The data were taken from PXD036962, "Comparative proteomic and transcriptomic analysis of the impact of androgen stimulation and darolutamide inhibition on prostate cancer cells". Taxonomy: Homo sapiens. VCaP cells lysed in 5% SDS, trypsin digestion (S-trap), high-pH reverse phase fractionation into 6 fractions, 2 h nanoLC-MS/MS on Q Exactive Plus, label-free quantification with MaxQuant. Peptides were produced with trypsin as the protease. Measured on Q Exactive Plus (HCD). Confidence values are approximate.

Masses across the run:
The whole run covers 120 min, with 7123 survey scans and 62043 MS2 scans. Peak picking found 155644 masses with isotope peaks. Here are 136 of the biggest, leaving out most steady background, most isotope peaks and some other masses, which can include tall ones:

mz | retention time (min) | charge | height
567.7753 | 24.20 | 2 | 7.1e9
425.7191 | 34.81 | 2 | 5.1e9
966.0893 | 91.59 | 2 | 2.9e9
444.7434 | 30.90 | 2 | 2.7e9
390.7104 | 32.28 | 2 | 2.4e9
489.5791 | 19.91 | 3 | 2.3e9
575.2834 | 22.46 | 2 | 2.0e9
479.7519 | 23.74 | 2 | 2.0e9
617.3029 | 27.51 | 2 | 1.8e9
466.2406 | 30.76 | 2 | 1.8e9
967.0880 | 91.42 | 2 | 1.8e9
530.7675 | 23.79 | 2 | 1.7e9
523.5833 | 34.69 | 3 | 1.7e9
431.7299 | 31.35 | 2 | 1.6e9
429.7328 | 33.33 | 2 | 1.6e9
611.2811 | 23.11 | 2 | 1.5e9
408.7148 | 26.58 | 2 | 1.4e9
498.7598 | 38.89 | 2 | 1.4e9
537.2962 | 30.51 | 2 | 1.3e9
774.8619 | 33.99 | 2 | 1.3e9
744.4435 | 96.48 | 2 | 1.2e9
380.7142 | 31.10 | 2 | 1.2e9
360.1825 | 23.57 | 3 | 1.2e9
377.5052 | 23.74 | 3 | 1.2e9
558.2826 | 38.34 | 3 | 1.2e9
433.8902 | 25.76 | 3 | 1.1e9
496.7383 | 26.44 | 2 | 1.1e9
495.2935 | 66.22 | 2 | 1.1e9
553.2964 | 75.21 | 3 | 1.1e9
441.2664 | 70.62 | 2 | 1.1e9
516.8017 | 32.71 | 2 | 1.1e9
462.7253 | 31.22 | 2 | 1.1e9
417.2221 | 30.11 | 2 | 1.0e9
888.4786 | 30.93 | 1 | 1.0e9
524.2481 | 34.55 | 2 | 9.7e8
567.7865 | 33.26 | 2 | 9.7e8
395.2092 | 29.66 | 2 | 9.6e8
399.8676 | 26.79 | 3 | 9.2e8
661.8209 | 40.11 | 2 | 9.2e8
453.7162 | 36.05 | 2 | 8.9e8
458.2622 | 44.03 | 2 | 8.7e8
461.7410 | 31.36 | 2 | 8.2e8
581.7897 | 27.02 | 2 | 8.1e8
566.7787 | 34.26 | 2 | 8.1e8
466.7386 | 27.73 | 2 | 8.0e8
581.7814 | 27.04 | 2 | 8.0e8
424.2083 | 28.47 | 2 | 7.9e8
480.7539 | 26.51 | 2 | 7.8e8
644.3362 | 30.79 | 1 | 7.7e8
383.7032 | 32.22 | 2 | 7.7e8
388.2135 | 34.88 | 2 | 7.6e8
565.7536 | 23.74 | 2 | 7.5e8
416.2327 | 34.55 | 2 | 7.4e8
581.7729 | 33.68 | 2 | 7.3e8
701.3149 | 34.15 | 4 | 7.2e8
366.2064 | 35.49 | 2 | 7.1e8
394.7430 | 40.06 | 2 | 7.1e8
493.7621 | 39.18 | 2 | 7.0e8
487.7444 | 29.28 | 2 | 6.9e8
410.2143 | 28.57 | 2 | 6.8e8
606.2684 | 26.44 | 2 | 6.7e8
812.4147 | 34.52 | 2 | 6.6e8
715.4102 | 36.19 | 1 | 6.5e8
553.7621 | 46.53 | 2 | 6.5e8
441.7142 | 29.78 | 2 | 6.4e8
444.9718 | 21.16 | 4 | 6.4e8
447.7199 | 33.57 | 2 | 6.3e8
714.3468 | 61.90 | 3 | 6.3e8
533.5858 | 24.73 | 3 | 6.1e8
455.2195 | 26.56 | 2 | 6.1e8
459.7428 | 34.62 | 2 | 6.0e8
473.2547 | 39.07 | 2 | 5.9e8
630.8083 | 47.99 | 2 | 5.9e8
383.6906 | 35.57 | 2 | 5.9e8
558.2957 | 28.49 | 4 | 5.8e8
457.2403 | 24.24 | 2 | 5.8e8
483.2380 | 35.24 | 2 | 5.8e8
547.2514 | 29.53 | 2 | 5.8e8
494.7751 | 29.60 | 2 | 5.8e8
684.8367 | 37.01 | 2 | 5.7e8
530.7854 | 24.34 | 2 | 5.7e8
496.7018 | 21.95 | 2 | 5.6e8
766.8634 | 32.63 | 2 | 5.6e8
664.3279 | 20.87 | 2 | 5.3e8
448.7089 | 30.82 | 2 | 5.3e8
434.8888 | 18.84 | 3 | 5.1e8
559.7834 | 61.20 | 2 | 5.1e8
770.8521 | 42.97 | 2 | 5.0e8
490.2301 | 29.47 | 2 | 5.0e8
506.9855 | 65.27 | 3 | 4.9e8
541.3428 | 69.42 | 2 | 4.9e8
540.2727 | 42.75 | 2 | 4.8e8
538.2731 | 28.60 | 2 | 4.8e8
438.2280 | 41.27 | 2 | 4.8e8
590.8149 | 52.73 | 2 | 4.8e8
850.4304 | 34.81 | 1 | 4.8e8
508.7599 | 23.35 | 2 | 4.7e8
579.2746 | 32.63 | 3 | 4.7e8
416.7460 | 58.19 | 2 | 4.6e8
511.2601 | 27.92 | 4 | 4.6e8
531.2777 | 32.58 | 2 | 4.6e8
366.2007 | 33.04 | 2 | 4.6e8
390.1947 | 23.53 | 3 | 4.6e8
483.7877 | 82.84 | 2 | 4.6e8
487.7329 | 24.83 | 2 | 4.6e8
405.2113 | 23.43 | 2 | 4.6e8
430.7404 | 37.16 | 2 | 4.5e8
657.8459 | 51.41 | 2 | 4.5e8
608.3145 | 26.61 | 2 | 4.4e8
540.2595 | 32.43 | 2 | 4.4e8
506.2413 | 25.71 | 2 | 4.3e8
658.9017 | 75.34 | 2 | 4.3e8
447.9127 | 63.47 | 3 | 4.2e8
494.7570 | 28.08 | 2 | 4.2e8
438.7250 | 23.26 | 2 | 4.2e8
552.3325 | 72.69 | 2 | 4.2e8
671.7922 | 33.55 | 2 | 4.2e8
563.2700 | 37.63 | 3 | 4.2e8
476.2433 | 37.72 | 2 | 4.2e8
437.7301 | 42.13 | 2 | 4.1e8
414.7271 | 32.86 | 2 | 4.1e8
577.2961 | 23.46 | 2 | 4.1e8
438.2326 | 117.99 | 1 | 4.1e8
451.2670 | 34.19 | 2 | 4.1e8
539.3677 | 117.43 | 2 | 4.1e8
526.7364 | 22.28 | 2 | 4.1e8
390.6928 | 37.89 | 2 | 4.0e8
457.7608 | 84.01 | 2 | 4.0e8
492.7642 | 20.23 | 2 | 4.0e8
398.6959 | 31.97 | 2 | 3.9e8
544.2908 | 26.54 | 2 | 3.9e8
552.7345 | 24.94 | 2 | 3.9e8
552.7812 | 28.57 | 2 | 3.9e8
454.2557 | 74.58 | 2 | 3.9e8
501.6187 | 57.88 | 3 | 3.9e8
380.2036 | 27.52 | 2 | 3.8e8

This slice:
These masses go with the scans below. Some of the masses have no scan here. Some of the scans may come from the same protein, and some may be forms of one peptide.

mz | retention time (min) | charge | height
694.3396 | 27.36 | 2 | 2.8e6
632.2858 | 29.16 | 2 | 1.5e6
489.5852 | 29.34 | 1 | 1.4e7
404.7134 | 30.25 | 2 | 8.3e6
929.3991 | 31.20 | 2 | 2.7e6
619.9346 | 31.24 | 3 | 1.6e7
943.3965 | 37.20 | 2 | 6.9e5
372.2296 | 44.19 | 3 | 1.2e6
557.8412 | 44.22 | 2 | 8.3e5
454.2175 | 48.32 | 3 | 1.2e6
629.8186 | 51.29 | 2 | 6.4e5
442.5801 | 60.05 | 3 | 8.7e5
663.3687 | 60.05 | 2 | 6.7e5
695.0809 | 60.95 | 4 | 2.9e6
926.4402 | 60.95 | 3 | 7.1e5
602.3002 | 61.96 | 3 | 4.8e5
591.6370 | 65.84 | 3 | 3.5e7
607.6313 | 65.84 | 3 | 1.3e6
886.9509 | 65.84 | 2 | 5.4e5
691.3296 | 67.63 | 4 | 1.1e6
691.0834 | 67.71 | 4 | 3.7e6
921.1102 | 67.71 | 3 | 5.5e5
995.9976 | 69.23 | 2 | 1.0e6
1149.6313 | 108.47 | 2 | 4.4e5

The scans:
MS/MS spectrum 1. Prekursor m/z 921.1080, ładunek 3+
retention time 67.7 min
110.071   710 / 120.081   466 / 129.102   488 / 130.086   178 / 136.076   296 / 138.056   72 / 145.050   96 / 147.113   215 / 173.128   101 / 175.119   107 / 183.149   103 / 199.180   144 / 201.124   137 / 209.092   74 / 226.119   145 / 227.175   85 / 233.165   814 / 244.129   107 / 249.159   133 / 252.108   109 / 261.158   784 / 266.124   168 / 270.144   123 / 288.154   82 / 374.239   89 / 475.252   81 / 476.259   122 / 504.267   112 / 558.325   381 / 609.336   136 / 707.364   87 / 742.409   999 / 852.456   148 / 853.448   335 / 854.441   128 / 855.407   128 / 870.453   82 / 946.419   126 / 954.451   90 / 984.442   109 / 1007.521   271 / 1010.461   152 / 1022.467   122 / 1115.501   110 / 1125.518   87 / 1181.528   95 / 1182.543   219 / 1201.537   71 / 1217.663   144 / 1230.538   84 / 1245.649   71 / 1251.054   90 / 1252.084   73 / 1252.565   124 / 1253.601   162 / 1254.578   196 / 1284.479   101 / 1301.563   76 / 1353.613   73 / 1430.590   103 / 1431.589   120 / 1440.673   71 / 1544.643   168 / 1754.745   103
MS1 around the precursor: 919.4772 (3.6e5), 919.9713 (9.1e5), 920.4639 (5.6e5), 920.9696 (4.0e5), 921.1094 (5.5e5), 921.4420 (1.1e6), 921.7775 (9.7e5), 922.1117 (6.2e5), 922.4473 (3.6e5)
Candidates:
- FIVDGWHEMDAENPLHQPSPSLNK (0.99)
Protein: Hydroxyacyl-coenzyme A dehydrogenase, mitochondrial (HADH, Q16836)
Annotation: 110.071 (H immonium) | 120.081 (F immonium) | 129.102 (y_1-H2O) | 130.086 (y_1-NH3) | 147.113 (y_1) | 173.128 (internal SL-CO) | 201.124 (internal SL) | 226.119 (internal QP) | 233.165 (a_2) | 244.129 (y_2-NH3) | 261.158 (b_2) | 266.124 (internal HQ) | 374.239 (y_3) | 475.252 (b_4) | 476.259 (internal PLHQ) | 504.267 (y_9^2) | 558.325 (y_5) | 609.336 (y_11^2) | 742.409 (y_7) | 852.456 (y_8-H2O) | 853.448 (y_8-NH3) | 855.407 (b_7) | 870.453 (y_8) | 946.419 (b_16^2) | 984.442 (b_8) | 1007.521 (y_9) | 1010.461 (b_17^2) | 1022.467 (y_18^2) | 1115.501 (b_9) | 1201.537 (y_21^2) | 1217.663 (y_11) | 1230.538 (b_10) | 1301.563 (b_11) | 1430.590 (b_12) | 1431.589 (b_12 isotope) | 1544.643 (b_13)

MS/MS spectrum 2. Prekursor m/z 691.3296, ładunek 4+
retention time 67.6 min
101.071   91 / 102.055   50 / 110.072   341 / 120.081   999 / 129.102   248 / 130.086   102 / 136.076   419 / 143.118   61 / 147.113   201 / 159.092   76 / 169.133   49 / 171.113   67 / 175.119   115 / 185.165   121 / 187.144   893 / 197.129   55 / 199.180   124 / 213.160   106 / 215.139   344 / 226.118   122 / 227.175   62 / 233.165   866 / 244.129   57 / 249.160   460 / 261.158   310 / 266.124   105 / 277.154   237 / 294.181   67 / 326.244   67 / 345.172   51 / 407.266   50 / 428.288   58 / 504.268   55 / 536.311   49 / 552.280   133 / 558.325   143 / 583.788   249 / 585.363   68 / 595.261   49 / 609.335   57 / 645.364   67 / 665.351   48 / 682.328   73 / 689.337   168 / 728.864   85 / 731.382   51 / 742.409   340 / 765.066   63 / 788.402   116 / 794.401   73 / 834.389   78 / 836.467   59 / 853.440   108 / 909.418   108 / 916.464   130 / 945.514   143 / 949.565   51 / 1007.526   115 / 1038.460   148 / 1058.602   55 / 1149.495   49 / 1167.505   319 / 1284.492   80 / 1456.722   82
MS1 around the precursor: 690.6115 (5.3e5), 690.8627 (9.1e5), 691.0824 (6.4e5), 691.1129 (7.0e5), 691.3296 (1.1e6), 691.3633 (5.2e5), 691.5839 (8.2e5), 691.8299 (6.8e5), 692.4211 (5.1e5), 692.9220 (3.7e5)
Relative to scan 1, the neutral mass is about 0.99 Da heavier. Shared peaks include scan 1's b_2, y_1, y_5, y_7, y_9, y_9^2 and y_11^2.
Candidates:
- FIVDGWHEMDAEN(deam)PLHQPSPSLNK (0.60)
- FIVDGWHEMDAENPLHQPSPSLNK as its M+1 isotope (0.20)
- anything else (0.20)
The 1 Da shift has two readings: isotope or deamidation.
Protein: Hydroxyacyl-coenzyme A dehydrogenase, mitochondrial (HADH, Q16836), if the peptide is right
Annotation (best match): 101.071 (Q immonium) | 102.055 (E immonium) | 110.072 (H immonium) | 120.081 (F immonium) | 129.102 (y_1-H2O) | 130.086 (y_1-NH3) | 147.113 (y_1) | 159.092 (W immonium) | 233.165 (a_2) | 244.129 (y_2-NH3) | 261.158 (b_2) | 504.268 (y_9^2) | 558.325 (y_5) | 609.335 (y_11^2) | 742.409 (y_7) | 853.440 (y_8-NH3) | 1007.526 (y_9)

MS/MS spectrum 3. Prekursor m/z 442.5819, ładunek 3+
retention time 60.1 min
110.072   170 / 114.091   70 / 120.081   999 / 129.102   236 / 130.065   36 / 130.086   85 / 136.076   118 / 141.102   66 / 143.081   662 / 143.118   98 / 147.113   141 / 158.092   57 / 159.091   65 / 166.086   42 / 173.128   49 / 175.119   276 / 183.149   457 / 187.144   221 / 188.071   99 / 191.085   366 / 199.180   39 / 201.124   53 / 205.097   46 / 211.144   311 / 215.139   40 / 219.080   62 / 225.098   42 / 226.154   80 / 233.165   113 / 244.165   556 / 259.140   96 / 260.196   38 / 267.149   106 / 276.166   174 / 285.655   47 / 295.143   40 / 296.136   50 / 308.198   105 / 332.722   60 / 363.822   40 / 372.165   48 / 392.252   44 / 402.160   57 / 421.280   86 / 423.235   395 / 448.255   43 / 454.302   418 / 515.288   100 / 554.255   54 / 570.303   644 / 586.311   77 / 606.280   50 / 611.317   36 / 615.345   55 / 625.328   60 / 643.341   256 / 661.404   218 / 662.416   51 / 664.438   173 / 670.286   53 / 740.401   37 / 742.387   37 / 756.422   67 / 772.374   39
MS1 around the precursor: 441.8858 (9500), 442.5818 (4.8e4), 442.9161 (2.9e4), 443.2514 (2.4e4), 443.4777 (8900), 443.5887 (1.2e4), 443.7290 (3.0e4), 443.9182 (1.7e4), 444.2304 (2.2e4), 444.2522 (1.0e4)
Candidates:
- KLASDAGIFFTR (0.90)
Protein: Endophilin-B2 (SH3GLB2, Q9NR46)
Annotation: 120.081 (F immonium) | 158.092 (y_1-NH3) | 175.119 (y_1) | 259.140 (y_2-NH3) | 276.166 (y_2) | 285.655 (y_4^2) | 423.235 (y_3) | 570.303 (y_4) | 615.345 (a_7) | 625.328 (b_7-H2O) | 643.341 (b_7) | 756.422 (b_8)

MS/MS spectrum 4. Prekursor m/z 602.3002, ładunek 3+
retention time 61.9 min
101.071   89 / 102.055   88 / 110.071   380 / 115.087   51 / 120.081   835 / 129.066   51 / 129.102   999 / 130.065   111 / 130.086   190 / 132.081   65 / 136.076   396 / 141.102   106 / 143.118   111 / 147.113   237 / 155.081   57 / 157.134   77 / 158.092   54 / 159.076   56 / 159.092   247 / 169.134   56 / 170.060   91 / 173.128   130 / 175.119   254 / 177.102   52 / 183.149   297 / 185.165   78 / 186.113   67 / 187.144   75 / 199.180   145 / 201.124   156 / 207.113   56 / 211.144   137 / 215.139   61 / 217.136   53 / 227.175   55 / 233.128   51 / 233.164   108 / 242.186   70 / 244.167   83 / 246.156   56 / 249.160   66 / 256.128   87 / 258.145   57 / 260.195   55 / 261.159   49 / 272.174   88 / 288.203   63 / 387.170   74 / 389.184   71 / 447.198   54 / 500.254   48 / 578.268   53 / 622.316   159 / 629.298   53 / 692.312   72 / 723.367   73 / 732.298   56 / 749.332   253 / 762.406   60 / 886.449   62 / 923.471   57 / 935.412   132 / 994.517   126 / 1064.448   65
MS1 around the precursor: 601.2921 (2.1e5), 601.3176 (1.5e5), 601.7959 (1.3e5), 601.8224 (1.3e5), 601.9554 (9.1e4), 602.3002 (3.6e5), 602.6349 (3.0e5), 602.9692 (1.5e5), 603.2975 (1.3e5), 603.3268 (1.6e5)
Candidates:
- LKPGTMIEWGNNW(diox)AR (0.90)
Protein: Protein NipSnap homolog 1 (NIPSNAP1, Q9BPW8)
Annotation: 102.055 (E immonium) | 158.092 (y_1-NH3) | 159.092 (W immonium) | 175.119 (y_1) | 242.186 (b_2) | 246.156 (y_2) | 249.160 (b_5^2) | 447.198 (y_3-NH3) | 578.268 (y_4) | 692.312 (y_5) | 732.298 (y_6-NH3) | 749.332 (y_6) | 935.412 (y_7) | 1064.448 (y_8)

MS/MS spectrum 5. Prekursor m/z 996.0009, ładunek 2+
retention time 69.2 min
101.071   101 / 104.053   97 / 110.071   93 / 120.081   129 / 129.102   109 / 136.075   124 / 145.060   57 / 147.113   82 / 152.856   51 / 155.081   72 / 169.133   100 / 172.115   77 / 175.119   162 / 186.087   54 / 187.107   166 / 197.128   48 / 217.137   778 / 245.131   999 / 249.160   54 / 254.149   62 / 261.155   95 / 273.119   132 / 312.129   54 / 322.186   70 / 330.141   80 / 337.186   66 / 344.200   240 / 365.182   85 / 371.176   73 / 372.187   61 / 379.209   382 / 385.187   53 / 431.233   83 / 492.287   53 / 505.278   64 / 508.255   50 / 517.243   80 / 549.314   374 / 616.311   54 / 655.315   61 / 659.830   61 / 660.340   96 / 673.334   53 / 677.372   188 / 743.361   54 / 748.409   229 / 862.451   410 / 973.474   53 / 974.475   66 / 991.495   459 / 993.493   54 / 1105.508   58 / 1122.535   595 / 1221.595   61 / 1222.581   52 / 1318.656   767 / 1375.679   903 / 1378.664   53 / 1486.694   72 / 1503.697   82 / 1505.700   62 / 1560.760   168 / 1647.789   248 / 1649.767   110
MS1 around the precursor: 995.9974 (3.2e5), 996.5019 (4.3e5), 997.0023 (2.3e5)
Candidates:
- MLVSGQGPVMENAQGLGFR (0.99)
Protein: Haloacid dehalogenase-like hydrolase domain-containing 5 (HDHD5, Q9BXW7)
Annotation: 101.071 (Q immonium) | 104.053 (M immonium) | 120.081 (F immonium) | 145.060 (internal SG) | 155.081 (internal GP) | 169.133 (internal PV-CO) | 175.119 (y_1) | 186.087 (internal GQ) | 187.107 (internal VS) | 197.128 (internal PV) | 217.137 (a_2) | 245.131 (b_2) | 254.149 (internal GPV) | 273.119 (internal SGQ) | 322.186 (y_2) | 330.141 (internal SGQG) | 344.200 (b_3) | 372.187 (internal VSGQ) | 379.209 (y_3) | 385.187 (internal GPVM) | 431.233 (b_4) | 549.314 (y_5) | 616.311 (b_6) | 659.830 (y_12^2) | 660.340 (y_6-NH3) | 673.334 (b_7) | 677.372 (y_6) | 743.361 (y_14-H2O^2) | 748.409 (y_7) | 862.451 (y_8) | 974.475 (y_9-NH3) | 991.495 (y_9) | 1105.508 (y_10-NH3) | 1122.535 (y_10) | 1221.595 (y_11) | 1318.656 (y_12) | 1375.679 (y_13) | 1560.760 (y_15) | 1647.789 (y_16)

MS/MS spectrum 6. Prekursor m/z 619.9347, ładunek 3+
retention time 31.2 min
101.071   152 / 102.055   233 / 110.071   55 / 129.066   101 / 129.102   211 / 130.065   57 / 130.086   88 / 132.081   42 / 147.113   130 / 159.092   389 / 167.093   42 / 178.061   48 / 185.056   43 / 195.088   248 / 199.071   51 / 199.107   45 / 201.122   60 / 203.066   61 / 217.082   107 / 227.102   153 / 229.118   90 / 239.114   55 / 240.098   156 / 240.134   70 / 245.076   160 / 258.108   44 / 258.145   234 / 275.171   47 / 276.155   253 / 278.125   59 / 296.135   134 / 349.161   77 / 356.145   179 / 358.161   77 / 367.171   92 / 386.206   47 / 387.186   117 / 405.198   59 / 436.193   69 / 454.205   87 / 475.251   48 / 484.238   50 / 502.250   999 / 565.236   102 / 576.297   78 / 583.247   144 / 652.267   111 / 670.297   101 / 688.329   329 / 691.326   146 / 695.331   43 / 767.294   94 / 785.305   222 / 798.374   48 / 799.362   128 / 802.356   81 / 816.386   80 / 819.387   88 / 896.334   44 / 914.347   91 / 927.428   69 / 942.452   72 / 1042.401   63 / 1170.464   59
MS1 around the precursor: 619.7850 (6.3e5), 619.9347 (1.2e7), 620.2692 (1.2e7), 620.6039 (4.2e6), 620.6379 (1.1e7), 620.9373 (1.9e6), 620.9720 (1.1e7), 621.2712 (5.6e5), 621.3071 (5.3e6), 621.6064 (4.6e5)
Candidates:
- GHTASESDEQQWPEEK (0.99)
Protein: Sister chromatid cohesion protein PDS5 homolog B (PDS5B, Q9NTI5)
Annotation: 101.071 (Q immonium) | 102.055 (E immonium) | 110.071 (H immonium) | 129.102 (y_1-H2O) | 130.086 (y_1-NH3) | 147.113 (y_1) | 159.092 (W immonium) | 167.093 (a_2) | 185.056 (internal SD-H2O) | 195.088 (b_2) | 199.071 (internal SE-H2O) | 199.107 (internal PE-CO) | 203.066 (internal SD) | 217.082 (internal SE) | 227.102 (internal PE) | 239.114 (internal HT) | 240.098 (internal EQ-H2O) | 245.076 (internal DE) | 258.108 (internal EQ) | 258.145 (y_2-H2O) | 276.155 (y_2) | 278.125 (b_3-H2O) | 296.135 (b_3) | 349.161 (b_4-H2O) | 356.145 (internal PEE) | 367.171 (b_4) | 387.186 (y_3-H2O) | 405.198 (y_3) | 436.193 (b_5-H2O) | 454.205 (b_5) | 484.238 (y_4-H2O) | 502.250 (y_4) | 565.236 (b_6-H2O) | 583.247 (b_6) | 652.267 (b_7-H2O) | 688.329 (y_5) | 767.294 (b_8-H2O) | 785.305 (b_8) | 798.374 (y_6-H2O) | 799.362 (y_6-NH3) | 816.386 (y_6) | 896.334 (b_9-H2O) | 914.347 (b_9) | 927.428 (y_7-NH3) | 1042.401 (b_10) | 1170.464 (b_11)
Further peaks fit a co-eluting peptide: IDEIKNDNVQDTAEQK, charge 3, m/z 620.64; its peaks: 229.118 (b_2) | 275.171 (y_2) | 358.161 (b_3) | 475.251 (y_4) | 576.297 (y_5) | 691.326 (y_6) | 819.387 (y_7) | 942.452 (b_8)

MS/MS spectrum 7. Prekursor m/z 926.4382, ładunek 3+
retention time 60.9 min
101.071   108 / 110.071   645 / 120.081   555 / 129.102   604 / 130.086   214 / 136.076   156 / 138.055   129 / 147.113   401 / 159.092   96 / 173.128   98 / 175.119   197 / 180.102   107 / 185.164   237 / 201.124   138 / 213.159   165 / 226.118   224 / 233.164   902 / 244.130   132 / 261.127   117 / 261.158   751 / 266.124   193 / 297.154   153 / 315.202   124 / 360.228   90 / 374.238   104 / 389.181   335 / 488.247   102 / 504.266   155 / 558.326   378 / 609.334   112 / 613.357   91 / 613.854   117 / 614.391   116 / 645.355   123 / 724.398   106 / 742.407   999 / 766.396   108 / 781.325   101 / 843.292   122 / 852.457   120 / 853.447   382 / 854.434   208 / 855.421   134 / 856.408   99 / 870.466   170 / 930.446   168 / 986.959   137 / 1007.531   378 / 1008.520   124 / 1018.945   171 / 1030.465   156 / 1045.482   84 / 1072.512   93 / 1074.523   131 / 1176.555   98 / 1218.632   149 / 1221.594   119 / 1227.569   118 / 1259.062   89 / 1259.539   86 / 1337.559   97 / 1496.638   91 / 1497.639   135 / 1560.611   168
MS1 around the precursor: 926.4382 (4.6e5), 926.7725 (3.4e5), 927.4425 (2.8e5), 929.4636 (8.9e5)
Relative to scan 1, the neutral mass is about 15.99 Da heavier. Recurring here: that scan's y_1, y_3, y_5, y_7, y_8, y_9, y_9^2 and y_11^2.
Candidates:
- FIVDGWHEM(ox)DAENPLHQPSPSLNK (0.99)
Protein: Hydroxyacyl-coenzyme A dehydrogenase, mitochondrial (HADH, Q16836)
Annotation: 101.071 (Q immonium) | 110.071 (H immonium) | 120.081 (F immonium) | 129.102 (y_1-H2O) | 130.086 (y_1-NH3) | 147.113 (y_1) | 159.092 (W immonium) | 173.128 (internal SL-CO) | 185.164 (internal IV-CO) | 201.124 (internal SL) | 213.159 (internal IV) | 226.118 (internal QP) | 233.164 (a_2) | 244.130 (y_2-NH3) | 261.158 (b_2) | 266.124 (internal HQ) | 360.228 (b_3) | 374.238 (y_3) | 504.266 (y_9^2) | 558.326 (y_5) | 609.334 (y_11^2) | 645.355 (y_6) | 724.398 (y_7-H2O) | 742.407 (y_7) | 766.396 (y_14^2) | 852.457 (y_8-H2O) | 853.447 (y_8-NH3) | 855.421 (b_7) | 870.466 (y_8) | 1007.531 (y_9) | 1496.638 (b_13-CH4SO) | 1497.639 (b_13-CH4SO isotope)

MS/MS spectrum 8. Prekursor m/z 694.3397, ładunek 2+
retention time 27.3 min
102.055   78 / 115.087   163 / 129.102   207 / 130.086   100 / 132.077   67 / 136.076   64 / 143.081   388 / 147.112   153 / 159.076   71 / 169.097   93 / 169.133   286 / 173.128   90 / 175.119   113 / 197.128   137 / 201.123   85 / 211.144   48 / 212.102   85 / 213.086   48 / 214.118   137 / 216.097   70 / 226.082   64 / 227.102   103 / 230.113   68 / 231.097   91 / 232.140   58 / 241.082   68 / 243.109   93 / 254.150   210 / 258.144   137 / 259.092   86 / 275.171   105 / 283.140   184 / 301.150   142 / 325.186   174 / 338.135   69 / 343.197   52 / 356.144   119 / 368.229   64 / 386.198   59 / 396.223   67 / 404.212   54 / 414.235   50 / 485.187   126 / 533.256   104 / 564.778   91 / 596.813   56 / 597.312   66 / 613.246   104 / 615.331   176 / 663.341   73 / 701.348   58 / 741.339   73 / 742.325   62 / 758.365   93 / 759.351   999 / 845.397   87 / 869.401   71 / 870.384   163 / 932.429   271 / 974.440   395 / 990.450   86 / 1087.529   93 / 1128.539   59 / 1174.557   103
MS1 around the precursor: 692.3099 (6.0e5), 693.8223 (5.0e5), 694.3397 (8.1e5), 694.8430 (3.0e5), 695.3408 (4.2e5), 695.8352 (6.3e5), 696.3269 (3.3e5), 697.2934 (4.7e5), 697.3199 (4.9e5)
Candidates:
- AAASLSQPEEEQK (0.99)
Protein: Protein timeless homolog (TIMELESS, Q9UNS1)
Annotation: 102.055 (E immonium) | 115.087 (a_2) | 129.102 (y_1-H2O) | 130.086 (y_1-NH3) | 143.081 (b_2) | 147.112 (y_1) | 159.076 (internal AS) | 173.128 (internal SL-CO) | 201.123 (internal SL) | 212.102 (internal AAS-H2O) | 214.118 (b_3) | 216.097 (internal SQ) | 227.102 (internal PE) | 230.113 (internal AAS) | 231.097 (internal EE-CO) | 241.082 (internal EE-H2O) | 258.144 (y_2-NH3) | 259.092 (internal EE) | 275.171 (y_2) | 283.140 (b_4-H2O) | 301.150 (b_4) | 338.135 (internal PEE-H2O) | 343.197 (internal AASL) | 356.144 (internal PEE) | 386.198 (y_3-H2O) | 396.223 (b_5-H2O) | 404.212 (y_3) | 414.235 (b_5) | 485.187 (internal PEEE) | 533.256 (y_4) | 613.246 (internal PEEEQ) | 741.339 (y_6-H2O) | 742.325 (y_6-NH3) | 759.351 (y_6) | 869.401 (y_7-H2O) | 870.384 (y_7-NH3) | 974.440 (y_8) | 1087.529 (y_9) | 1174.557 (y_10)

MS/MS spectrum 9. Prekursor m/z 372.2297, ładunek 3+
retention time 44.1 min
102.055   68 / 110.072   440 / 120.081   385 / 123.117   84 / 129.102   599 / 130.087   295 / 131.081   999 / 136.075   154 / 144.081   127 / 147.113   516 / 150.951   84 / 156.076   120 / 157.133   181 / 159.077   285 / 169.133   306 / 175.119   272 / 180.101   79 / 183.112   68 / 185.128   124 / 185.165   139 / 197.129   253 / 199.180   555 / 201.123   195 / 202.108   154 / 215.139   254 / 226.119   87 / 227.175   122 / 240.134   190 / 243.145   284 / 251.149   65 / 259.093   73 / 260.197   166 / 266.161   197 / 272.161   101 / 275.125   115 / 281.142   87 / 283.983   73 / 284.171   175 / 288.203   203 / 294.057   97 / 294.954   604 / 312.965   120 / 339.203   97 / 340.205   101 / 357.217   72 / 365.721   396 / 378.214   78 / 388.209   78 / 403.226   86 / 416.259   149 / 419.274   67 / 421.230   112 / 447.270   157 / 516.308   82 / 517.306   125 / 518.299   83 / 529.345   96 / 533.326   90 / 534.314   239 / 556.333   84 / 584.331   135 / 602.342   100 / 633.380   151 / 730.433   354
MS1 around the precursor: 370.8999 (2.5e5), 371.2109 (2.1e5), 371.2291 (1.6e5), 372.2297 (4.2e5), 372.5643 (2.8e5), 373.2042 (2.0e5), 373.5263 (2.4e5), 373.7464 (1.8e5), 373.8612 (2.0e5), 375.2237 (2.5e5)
Candidates:
- SALLPVLHHK (0.99)
Protein: Sister chromatid cohesion protein PDS5 homolog B (PDS5B, Q9NTI5)
Annotation: 110.072 (H immonium) | 129.102 (y_1-H2O) | 130.087 (y_1-NH3) | 131.081 (a_2) | 147.113 (y_1) | 159.077 (b_2) | 266.161 (y_2-H2O) | 272.161 (b_3) | 284.171 (y_2) | 365.721 (y_6^2) | 388.209 (internal LHH) | 416.259 (b_8^2) | 421.230 (y_3) | 447.270 (internal PVLH) | 516.308 (y_4-H2O) | 534.314 (y_4) | 584.331 (internal PVLHH) | 633.380 (y_5) | 730.433 (y_6)

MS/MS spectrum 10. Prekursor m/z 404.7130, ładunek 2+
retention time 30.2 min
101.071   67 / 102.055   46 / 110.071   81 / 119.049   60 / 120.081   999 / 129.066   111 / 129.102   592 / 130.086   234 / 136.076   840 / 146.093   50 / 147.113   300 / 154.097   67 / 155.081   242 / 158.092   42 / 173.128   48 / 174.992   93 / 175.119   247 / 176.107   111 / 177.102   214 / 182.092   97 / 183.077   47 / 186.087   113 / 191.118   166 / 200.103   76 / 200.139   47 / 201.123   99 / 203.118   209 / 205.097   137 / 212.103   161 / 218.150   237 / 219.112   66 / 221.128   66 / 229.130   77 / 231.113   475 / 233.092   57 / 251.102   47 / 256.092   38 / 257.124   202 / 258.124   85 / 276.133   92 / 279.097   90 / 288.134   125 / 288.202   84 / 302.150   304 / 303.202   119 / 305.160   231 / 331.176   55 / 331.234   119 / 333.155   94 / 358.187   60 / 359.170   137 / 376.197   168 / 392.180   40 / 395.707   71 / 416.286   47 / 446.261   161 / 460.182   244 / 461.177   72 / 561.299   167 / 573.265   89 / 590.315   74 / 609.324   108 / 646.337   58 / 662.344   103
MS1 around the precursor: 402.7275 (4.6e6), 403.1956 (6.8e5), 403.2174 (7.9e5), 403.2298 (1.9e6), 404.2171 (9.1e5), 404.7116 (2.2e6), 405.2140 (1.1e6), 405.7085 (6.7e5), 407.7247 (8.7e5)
Candidates:
- QAYDLAK (0.99)
Protein: Sister chromatid cohesion protein PDS5 homolog B (PDS5B, Q9NTI5)
Annotation: 101.071 (a_1) | 129.102 (y_1-H2O) | 130.086 (y_1-NH3) | 136.076 (Y immonium) | 147.113 (y_1) | 182.092 (b_2-H2O) | 183.077 (b_2-NH3) | 200.103 (b_2) | 200.139 (y_2-H2O) | 201.123 (y_2-NH3) | 218.150 (y_2) | 331.234 (y_3) | 392.180 (internal YDL) | 395.707 (precursor-H2O^2) | 446.261 (y_4) | 460.182 (b_4-H2O) | 573.265 (b_5-H2O) | 609.324 (y_5) | 662.344 (y_6-H2O)

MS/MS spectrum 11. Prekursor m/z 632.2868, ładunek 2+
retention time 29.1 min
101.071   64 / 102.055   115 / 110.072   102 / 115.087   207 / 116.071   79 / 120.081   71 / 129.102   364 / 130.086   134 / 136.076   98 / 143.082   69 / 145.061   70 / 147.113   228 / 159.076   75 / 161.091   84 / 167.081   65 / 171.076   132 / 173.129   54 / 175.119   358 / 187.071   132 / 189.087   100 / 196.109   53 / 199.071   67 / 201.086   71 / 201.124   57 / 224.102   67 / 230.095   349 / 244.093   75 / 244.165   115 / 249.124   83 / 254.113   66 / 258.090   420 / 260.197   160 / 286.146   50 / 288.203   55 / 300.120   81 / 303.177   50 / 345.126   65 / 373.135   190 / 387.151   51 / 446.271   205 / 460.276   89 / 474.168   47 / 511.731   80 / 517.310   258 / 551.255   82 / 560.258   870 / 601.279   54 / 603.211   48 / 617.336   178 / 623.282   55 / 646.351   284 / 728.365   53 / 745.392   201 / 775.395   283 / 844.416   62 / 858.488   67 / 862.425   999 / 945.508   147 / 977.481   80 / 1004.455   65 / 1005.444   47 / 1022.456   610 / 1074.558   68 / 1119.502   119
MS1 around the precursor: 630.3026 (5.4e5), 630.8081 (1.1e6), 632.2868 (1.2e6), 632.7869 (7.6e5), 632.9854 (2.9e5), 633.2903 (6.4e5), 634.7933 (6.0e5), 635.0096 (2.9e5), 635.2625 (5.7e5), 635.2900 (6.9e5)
Candidates:
- GSPC(cam)SEEAGTLR (0.99)
Protein: Fanconi anemia group I protein (FANCI, Q9NVI1)
Annotation: 102.055 (E immonium) | 145.061 (b_2) | 159.076 (internal GT) | 175.119 (y_1) | 201.086 (internal EA) | 224.102 (b_3-H2O) | 230.095 (internal PC(cam)-CO) | 258.090 (internal PC(cam)) | 288.203 (y_2) | 387.151 (internal EEAG) | 446.271 (y_4) | 474.168 (internal PC(cam)SE) | 511.731 (y_9^2) | 517.310 (y_5) | 551.255 (y_10-H2O^2) | 560.258 (y_10^2) | 603.211 (internal PC(cam)SEE) | 623.282 (precursor-H2O^2) | 646.351 (y_6) | 775.395 (y_7) | 844.416 (y_8-H2O) | 862.425 (y_8) | 1022.456 (y_9) | 1119.502 (y_10)

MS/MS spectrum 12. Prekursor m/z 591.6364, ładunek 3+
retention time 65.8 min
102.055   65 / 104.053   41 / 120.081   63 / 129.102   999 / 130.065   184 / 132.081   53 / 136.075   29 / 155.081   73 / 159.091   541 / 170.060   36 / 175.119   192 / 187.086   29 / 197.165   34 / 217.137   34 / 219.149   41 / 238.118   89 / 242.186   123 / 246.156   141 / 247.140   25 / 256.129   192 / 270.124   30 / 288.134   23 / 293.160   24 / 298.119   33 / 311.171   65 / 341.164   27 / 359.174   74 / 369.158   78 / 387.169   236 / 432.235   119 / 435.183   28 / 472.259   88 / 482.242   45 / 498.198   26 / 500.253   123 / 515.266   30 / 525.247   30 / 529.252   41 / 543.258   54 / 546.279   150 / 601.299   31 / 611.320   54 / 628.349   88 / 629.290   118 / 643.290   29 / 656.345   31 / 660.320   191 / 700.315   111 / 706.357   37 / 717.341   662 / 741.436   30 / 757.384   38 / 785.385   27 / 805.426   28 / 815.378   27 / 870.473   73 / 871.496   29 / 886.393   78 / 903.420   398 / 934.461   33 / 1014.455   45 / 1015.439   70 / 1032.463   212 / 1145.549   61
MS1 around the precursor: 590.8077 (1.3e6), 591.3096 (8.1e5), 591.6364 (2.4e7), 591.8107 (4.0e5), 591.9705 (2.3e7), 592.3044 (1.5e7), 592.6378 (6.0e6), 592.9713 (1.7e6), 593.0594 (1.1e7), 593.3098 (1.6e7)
Compared with scan 4, this peptide measures about 31.99 Da lighter. Recurring here: that scan's b_2, y_1 and y_2. Moved by the same mass: that scan's y_4 to 546.279, y_5 to 660.320, y_6 to 717.341, y_7 to 903.420, y_8 to 1032.463.
Candidates:
- LKPGTMIEWGNNWAR (0.98)
Protein: Protein NipSnap homolog 1 (NIPSNAP1, Q9BPW8)
Annotation: 102.055 (E immonium) | 104.053 (M immonium) | 155.081 (internal PG) | 159.091 (W immonium) | 175.119 (y_1) | 238.118 (internal PGT-H2O) | 242.186 (b_2) | 246.156 (y_2) | 256.129 (internal PGT) | 359.174 (y_6^2) | 387.169 (internal PGTM) | 432.235 (y_3) | 500.253 (internal PGTMI) | 529.252 (y_4-NH3) | 546.279 (y_4) | 611.320 (b_6-NH3) | 628.349 (b_6) | 643.290 (y_5-NH3) | 660.320 (y_5) | 700.315 (y_6-NH3) | 717.341 (y_6) | 741.436 (b_7) | 870.473 (b_8) | 886.393 (y_7-NH3) | 903.420 (y_7) | 1014.455 (y_8-H2O) | 1015.439 (y_8-NH3) | 1032.463 (y_8) | 1145.549 (y_9)

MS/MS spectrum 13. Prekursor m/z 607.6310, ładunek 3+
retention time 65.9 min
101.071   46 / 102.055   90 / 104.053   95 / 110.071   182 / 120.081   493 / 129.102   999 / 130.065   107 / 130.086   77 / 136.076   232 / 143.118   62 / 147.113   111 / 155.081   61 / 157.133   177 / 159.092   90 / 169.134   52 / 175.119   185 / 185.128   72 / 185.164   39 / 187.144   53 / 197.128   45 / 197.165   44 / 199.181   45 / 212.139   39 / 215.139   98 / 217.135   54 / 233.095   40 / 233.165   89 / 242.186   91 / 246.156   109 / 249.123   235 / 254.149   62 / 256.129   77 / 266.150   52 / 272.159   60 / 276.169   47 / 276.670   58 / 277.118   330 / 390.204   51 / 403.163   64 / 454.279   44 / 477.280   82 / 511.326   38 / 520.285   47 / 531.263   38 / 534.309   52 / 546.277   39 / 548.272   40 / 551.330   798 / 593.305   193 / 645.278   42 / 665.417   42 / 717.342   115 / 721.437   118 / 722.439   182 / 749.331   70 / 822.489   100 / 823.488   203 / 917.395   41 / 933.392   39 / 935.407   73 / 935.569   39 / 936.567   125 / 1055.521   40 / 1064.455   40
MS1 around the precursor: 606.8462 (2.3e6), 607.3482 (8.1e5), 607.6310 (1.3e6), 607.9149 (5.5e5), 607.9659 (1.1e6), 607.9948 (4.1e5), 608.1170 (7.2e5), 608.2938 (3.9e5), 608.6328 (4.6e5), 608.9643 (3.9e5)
Candidates:
- LKPGTM(ox)IEW(diox)GNNWAR (0.30)
- LKPGTM(ox)IEWGNNW(diox)AR (0.05)
- anything else (0.65)
Same sequence; the site is what is uncertain.
Protein: Protein NipSnap homolog 1 (NIPSNAP1, Q9BPW8), if the peptide is right
Annotation (best match): 102.055 (E immonium) | 104.053 (M immonium) | 159.092 (W immonium) | 175.119 (y_1) | 242.186 (b_2) | 246.156 (y_2) | 546.277 (y_4) | 717.342 (y_6) | 935.407 (y_7) | 1064.455 (y_8)

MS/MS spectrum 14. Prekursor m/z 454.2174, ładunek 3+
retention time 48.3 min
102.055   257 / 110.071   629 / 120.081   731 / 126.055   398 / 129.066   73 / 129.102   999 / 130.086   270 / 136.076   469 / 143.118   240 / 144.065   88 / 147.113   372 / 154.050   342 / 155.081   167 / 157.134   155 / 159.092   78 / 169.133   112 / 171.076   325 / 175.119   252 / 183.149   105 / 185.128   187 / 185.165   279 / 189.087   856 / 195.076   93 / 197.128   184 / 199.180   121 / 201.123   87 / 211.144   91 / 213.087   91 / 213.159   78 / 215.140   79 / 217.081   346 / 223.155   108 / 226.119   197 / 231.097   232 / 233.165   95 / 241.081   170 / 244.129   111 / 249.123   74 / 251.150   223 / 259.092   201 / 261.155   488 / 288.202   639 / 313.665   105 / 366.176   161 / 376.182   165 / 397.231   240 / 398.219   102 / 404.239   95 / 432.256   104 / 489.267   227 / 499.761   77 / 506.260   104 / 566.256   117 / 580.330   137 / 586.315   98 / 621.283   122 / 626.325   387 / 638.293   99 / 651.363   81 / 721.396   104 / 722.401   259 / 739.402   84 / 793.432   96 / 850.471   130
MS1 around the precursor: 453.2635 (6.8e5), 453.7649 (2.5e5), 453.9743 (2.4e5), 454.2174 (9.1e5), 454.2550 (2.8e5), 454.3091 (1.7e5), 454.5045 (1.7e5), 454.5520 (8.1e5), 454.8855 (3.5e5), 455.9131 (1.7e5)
Candidates:
- SEEEFIHIN(deam)NK (0.95)
Protein: Lysine--tRNA ligase (KARS1, Q15046)
Annotation: 102.055 (E immonium) | 110.071 (H immonium) | 120.081 (F immonium) | 129.102 (y_1-H2O) | 130.086 (y_1-NH3) | 147.113 (y_1) | 189.087 (a_2) | 217.081 (b_2) | 244.129 (y_2-NH3) | 261.155 (y_2) | 313.665 (y_5^2) | 366.176 (internal HIN(deam)) | 376.182 (y_3) | 398.219 (internal FIH) | 489.267 (y_4) | 626.325 (y_5) | 739.402 (y_6)

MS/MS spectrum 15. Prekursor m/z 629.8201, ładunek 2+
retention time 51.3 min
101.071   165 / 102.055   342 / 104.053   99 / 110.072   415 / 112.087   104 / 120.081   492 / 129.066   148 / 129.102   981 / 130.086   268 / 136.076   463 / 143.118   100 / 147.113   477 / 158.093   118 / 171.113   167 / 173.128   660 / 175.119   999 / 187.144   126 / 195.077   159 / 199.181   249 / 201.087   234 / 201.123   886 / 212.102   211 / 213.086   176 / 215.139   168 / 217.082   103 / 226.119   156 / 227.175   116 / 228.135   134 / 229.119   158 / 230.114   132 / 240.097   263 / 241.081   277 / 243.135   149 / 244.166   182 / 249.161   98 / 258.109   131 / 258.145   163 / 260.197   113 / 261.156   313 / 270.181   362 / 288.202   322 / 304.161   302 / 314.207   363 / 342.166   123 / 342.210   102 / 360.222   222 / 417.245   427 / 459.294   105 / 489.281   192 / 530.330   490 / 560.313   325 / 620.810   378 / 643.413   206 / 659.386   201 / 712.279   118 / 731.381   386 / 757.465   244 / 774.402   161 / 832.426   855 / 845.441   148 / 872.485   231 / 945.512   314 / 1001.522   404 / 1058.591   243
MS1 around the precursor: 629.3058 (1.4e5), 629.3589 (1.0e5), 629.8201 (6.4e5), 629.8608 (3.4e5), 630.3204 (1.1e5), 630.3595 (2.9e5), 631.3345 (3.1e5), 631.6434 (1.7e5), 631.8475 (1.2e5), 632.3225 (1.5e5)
Candidates:
- QEEDNLLIER (0.99)
Protein: Protein timeless homolog (TIMELESS, Q9UNS1)
Annotation: 101.071 (a_1) | 102.055 (E immonium) | 112.087 (R-NH3 immonium) | 158.093 (y_1-NH3) | 175.119 (y_1) | 230.114 (a_2) | 240.097 (b_2-H2O) | 241.081 (b_2-NH3) | 258.109 (b_2) | 304.161 (y_2) | 417.245 (y_3) | 530.330 (y_4) | 620.810 (precursor-H2O^2) | 643.413 (y_5) | 712.279 (b_6-NH3) | 872.485 (y_7) | 1001.522 (y_8)
Further peaks fit a co-eluting peptide: TVLITGANSGLGR, charge 2, m/z 629.86; its peaks: 201.123 (b_2) | 314.207 (b_3) | 489.281 (y_5) | 731.381 (y_8) | 832.426 (y_9) | 945.512 (y_10) | 1058.591 (y_11)

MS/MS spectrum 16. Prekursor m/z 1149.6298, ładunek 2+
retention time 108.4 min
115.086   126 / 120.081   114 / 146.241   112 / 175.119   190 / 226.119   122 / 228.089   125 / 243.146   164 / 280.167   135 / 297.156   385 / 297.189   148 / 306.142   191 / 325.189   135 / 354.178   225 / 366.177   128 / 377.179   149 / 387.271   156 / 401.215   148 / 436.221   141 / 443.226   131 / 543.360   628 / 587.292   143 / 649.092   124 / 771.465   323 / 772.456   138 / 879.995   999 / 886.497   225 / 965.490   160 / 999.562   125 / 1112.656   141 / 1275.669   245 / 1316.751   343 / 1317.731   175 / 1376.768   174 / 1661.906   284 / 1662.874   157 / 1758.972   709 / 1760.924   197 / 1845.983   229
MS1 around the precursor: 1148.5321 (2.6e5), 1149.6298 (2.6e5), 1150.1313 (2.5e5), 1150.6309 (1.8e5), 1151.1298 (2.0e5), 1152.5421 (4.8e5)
Candidates:
- VGPAQSPPTFGFLLDIDGVLVR (0.99)
Protein: Haloacid dehalogenase-like hydrolase domain-containing 5 (HDHD5, Q9BXW7)
Annotation: 120.081 (F immonium) | 175.119 (y_1) | 226.119 (internal GPA) | 297.156 (internal PAQ) | 297.189 (a_4) | 306.142 (internal TFG) | 325.189 (b_4) | 354.178 (internal GPAQ) | 387.271 (y_3) | 436.221 (b_5-NH3) | 443.226 (internal PPTF) | 543.360 (y_5) | 771.465 (y_7) | 879.995 (y_16^2) | 886.497 (y_8) | 965.490 (b_10-NH3) | 1112.656 (y_10) | 1316.751 (y_12) | 1661.906 (y_15) | 1758.972 (y_16) | 1845.983 (y_17)

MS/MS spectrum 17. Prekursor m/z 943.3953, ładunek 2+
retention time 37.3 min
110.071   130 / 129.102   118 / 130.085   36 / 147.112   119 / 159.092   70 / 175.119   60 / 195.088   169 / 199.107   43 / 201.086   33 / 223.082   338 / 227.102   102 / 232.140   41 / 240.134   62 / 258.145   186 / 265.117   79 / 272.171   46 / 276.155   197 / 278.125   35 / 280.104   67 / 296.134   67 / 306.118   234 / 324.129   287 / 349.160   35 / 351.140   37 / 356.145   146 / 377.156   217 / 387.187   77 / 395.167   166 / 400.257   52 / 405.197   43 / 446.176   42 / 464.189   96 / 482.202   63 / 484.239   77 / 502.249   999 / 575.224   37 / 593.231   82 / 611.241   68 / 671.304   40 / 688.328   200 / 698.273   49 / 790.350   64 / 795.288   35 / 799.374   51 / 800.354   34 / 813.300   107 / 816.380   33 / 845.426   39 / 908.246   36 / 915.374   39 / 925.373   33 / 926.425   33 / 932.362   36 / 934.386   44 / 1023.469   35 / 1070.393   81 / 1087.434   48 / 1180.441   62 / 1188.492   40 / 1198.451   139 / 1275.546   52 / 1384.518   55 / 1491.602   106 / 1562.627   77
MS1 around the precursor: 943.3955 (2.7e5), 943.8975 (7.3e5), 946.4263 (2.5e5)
Compared with scan 6, the neutral mass is about 27.99 Da heavier. Shared peaks include scan 6's y_1, y_2, y_3, y_4, y_5 and y_6. Moved by the same mass: scan 6's b_2 to 223.082, b_3 to 324.129, b_4 to 395.167, b_5 to 482.202, b_6 to 611.241.
Candidates:
- (fo)-GHTASESDEQQWPEEK (0.85)
- anything else (0.15)
Protein: Sister chromatid cohesion protein PDS5 homolog B (PDS5B, Q9NTI5)
Annotation: 110.071 (H immonium) | 129.102 (y_1-H2O) | 130.085 (y_1-NH3) | 147.112 (y_1) | 159.092 (W immonium) | 195.088 (a_2) | 199.107 (internal PE-CO) | 223.082 (b_2) | 227.102 (internal PE) | 258.145 (y_2-H2O) | 276.155 (y_2) | 296.134 (a_3) | 306.118 (b_3-H2O) | 324.129 (b_3) | 356.145 (internal PEE) | 377.156 (b_4-H2O) | 387.187 (y_3-H2O) | 395.167 (b_4) | 405.197 (y_3) | 464.189 (b_5-H2O) | 482.202 (b_5) | 484.239 (y_4-H2O) | 502.249 (y_4) | 593.231 (b_6-H2O) | 611.241 (b_6) | 671.304 (y_5-NH3) | 688.328 (y_5) | 698.273 (b_7) | 795.288 (b_8-H2O) | 813.300 (b_8) | 816.380 (y_6) | 934.386 (precursor-H2O^2) | 1070.393 (b_10) | 1180.441 (b_11-H2O) | 1198.451 (b_11) | 1275.546 (y_10)

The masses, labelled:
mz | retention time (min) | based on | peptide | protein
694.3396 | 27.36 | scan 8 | AAASLSQPEEEQK | TIMELESS
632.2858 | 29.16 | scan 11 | GSPC(cam)SEEAGTLR | FANCI
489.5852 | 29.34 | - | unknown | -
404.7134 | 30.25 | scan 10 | QAYDLAK | PDS5B
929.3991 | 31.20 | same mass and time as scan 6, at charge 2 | GHTASESDEQQWPEEK | PDS5B
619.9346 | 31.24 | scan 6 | GHTASESDEQQWPEEK | PDS5B
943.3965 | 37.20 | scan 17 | (fo)-GHTASESDEQQWPEEK | PDS5B
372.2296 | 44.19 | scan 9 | SALLPVLHHK | PDS5B
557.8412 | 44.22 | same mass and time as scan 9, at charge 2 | SALLPVLHHK | PDS5B
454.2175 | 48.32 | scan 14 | SEEEFIHIN(deam)NK | KARS1
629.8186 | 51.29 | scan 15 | QEEDNLLIER | TIMELESS
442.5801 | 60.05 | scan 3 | KLASDAGIFFTR | SH3GLB2
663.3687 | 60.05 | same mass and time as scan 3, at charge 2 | KLASDAGIFFTR | SH3GLB2
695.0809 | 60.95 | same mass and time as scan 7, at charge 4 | FIVDGWHEM(ox)DAENPLHQPSPSLNK | HADH
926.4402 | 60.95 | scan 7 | FIVDGWHEM(ox)DAENPLHQPSPSLNK | HADH
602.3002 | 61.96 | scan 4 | LKPGTMIEWGNNW(diox)AR | NIPSNAP1
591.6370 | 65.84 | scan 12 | LKPGTMIEWGNNWAR | NIPSNAP1
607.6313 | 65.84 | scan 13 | LKPGTM(ox)IEW(diox)GNNWAR (only a guess) | NIPSNAP1, if the peptide is right
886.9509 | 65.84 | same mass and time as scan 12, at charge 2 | LKPGTMIEWGNNWAR | NIPSNAP1
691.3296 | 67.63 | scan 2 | FIVDGWHEMDAEN(deam)PLHQPSPSLNK (uncertain) | HADH, if the peptide is right
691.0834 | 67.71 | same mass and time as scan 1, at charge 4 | FIVDGWHEMDAENPLHQPSPSLNK | HADH
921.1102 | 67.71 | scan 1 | FIVDGWHEMDAENPLHQPSPSLNK | HADH
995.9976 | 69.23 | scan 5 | MLVSGQGPVMENAQGLGFR | HDHD5
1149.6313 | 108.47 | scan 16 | VGPAQSPPTFGFLLDIDGVLVR | HDHD5

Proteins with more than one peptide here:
- Scans 5 and 16: 2 peptides of Haloacid dehalogenase-like hydrolase domain-containing 5 (HDHD5, Q9BXW7). These scans cover residues 38-59 and 134-152 of its 423 residues.
- Scans 6, 9, 10 and 17: 3 peptides of Sister chromatid cohesion protein PDS5 homolog B (PDS5B, Q9NTI5). These scans cover residues 213-219, 708-717 and 1253-1268 of its 1447 residues.
- Scans 8 and 15: 2 peptides of Protein timeless homolog (TIMELESS, Q9UNS1). These scans cover residues 149-158 and 1094-1106 of its 1208 residues.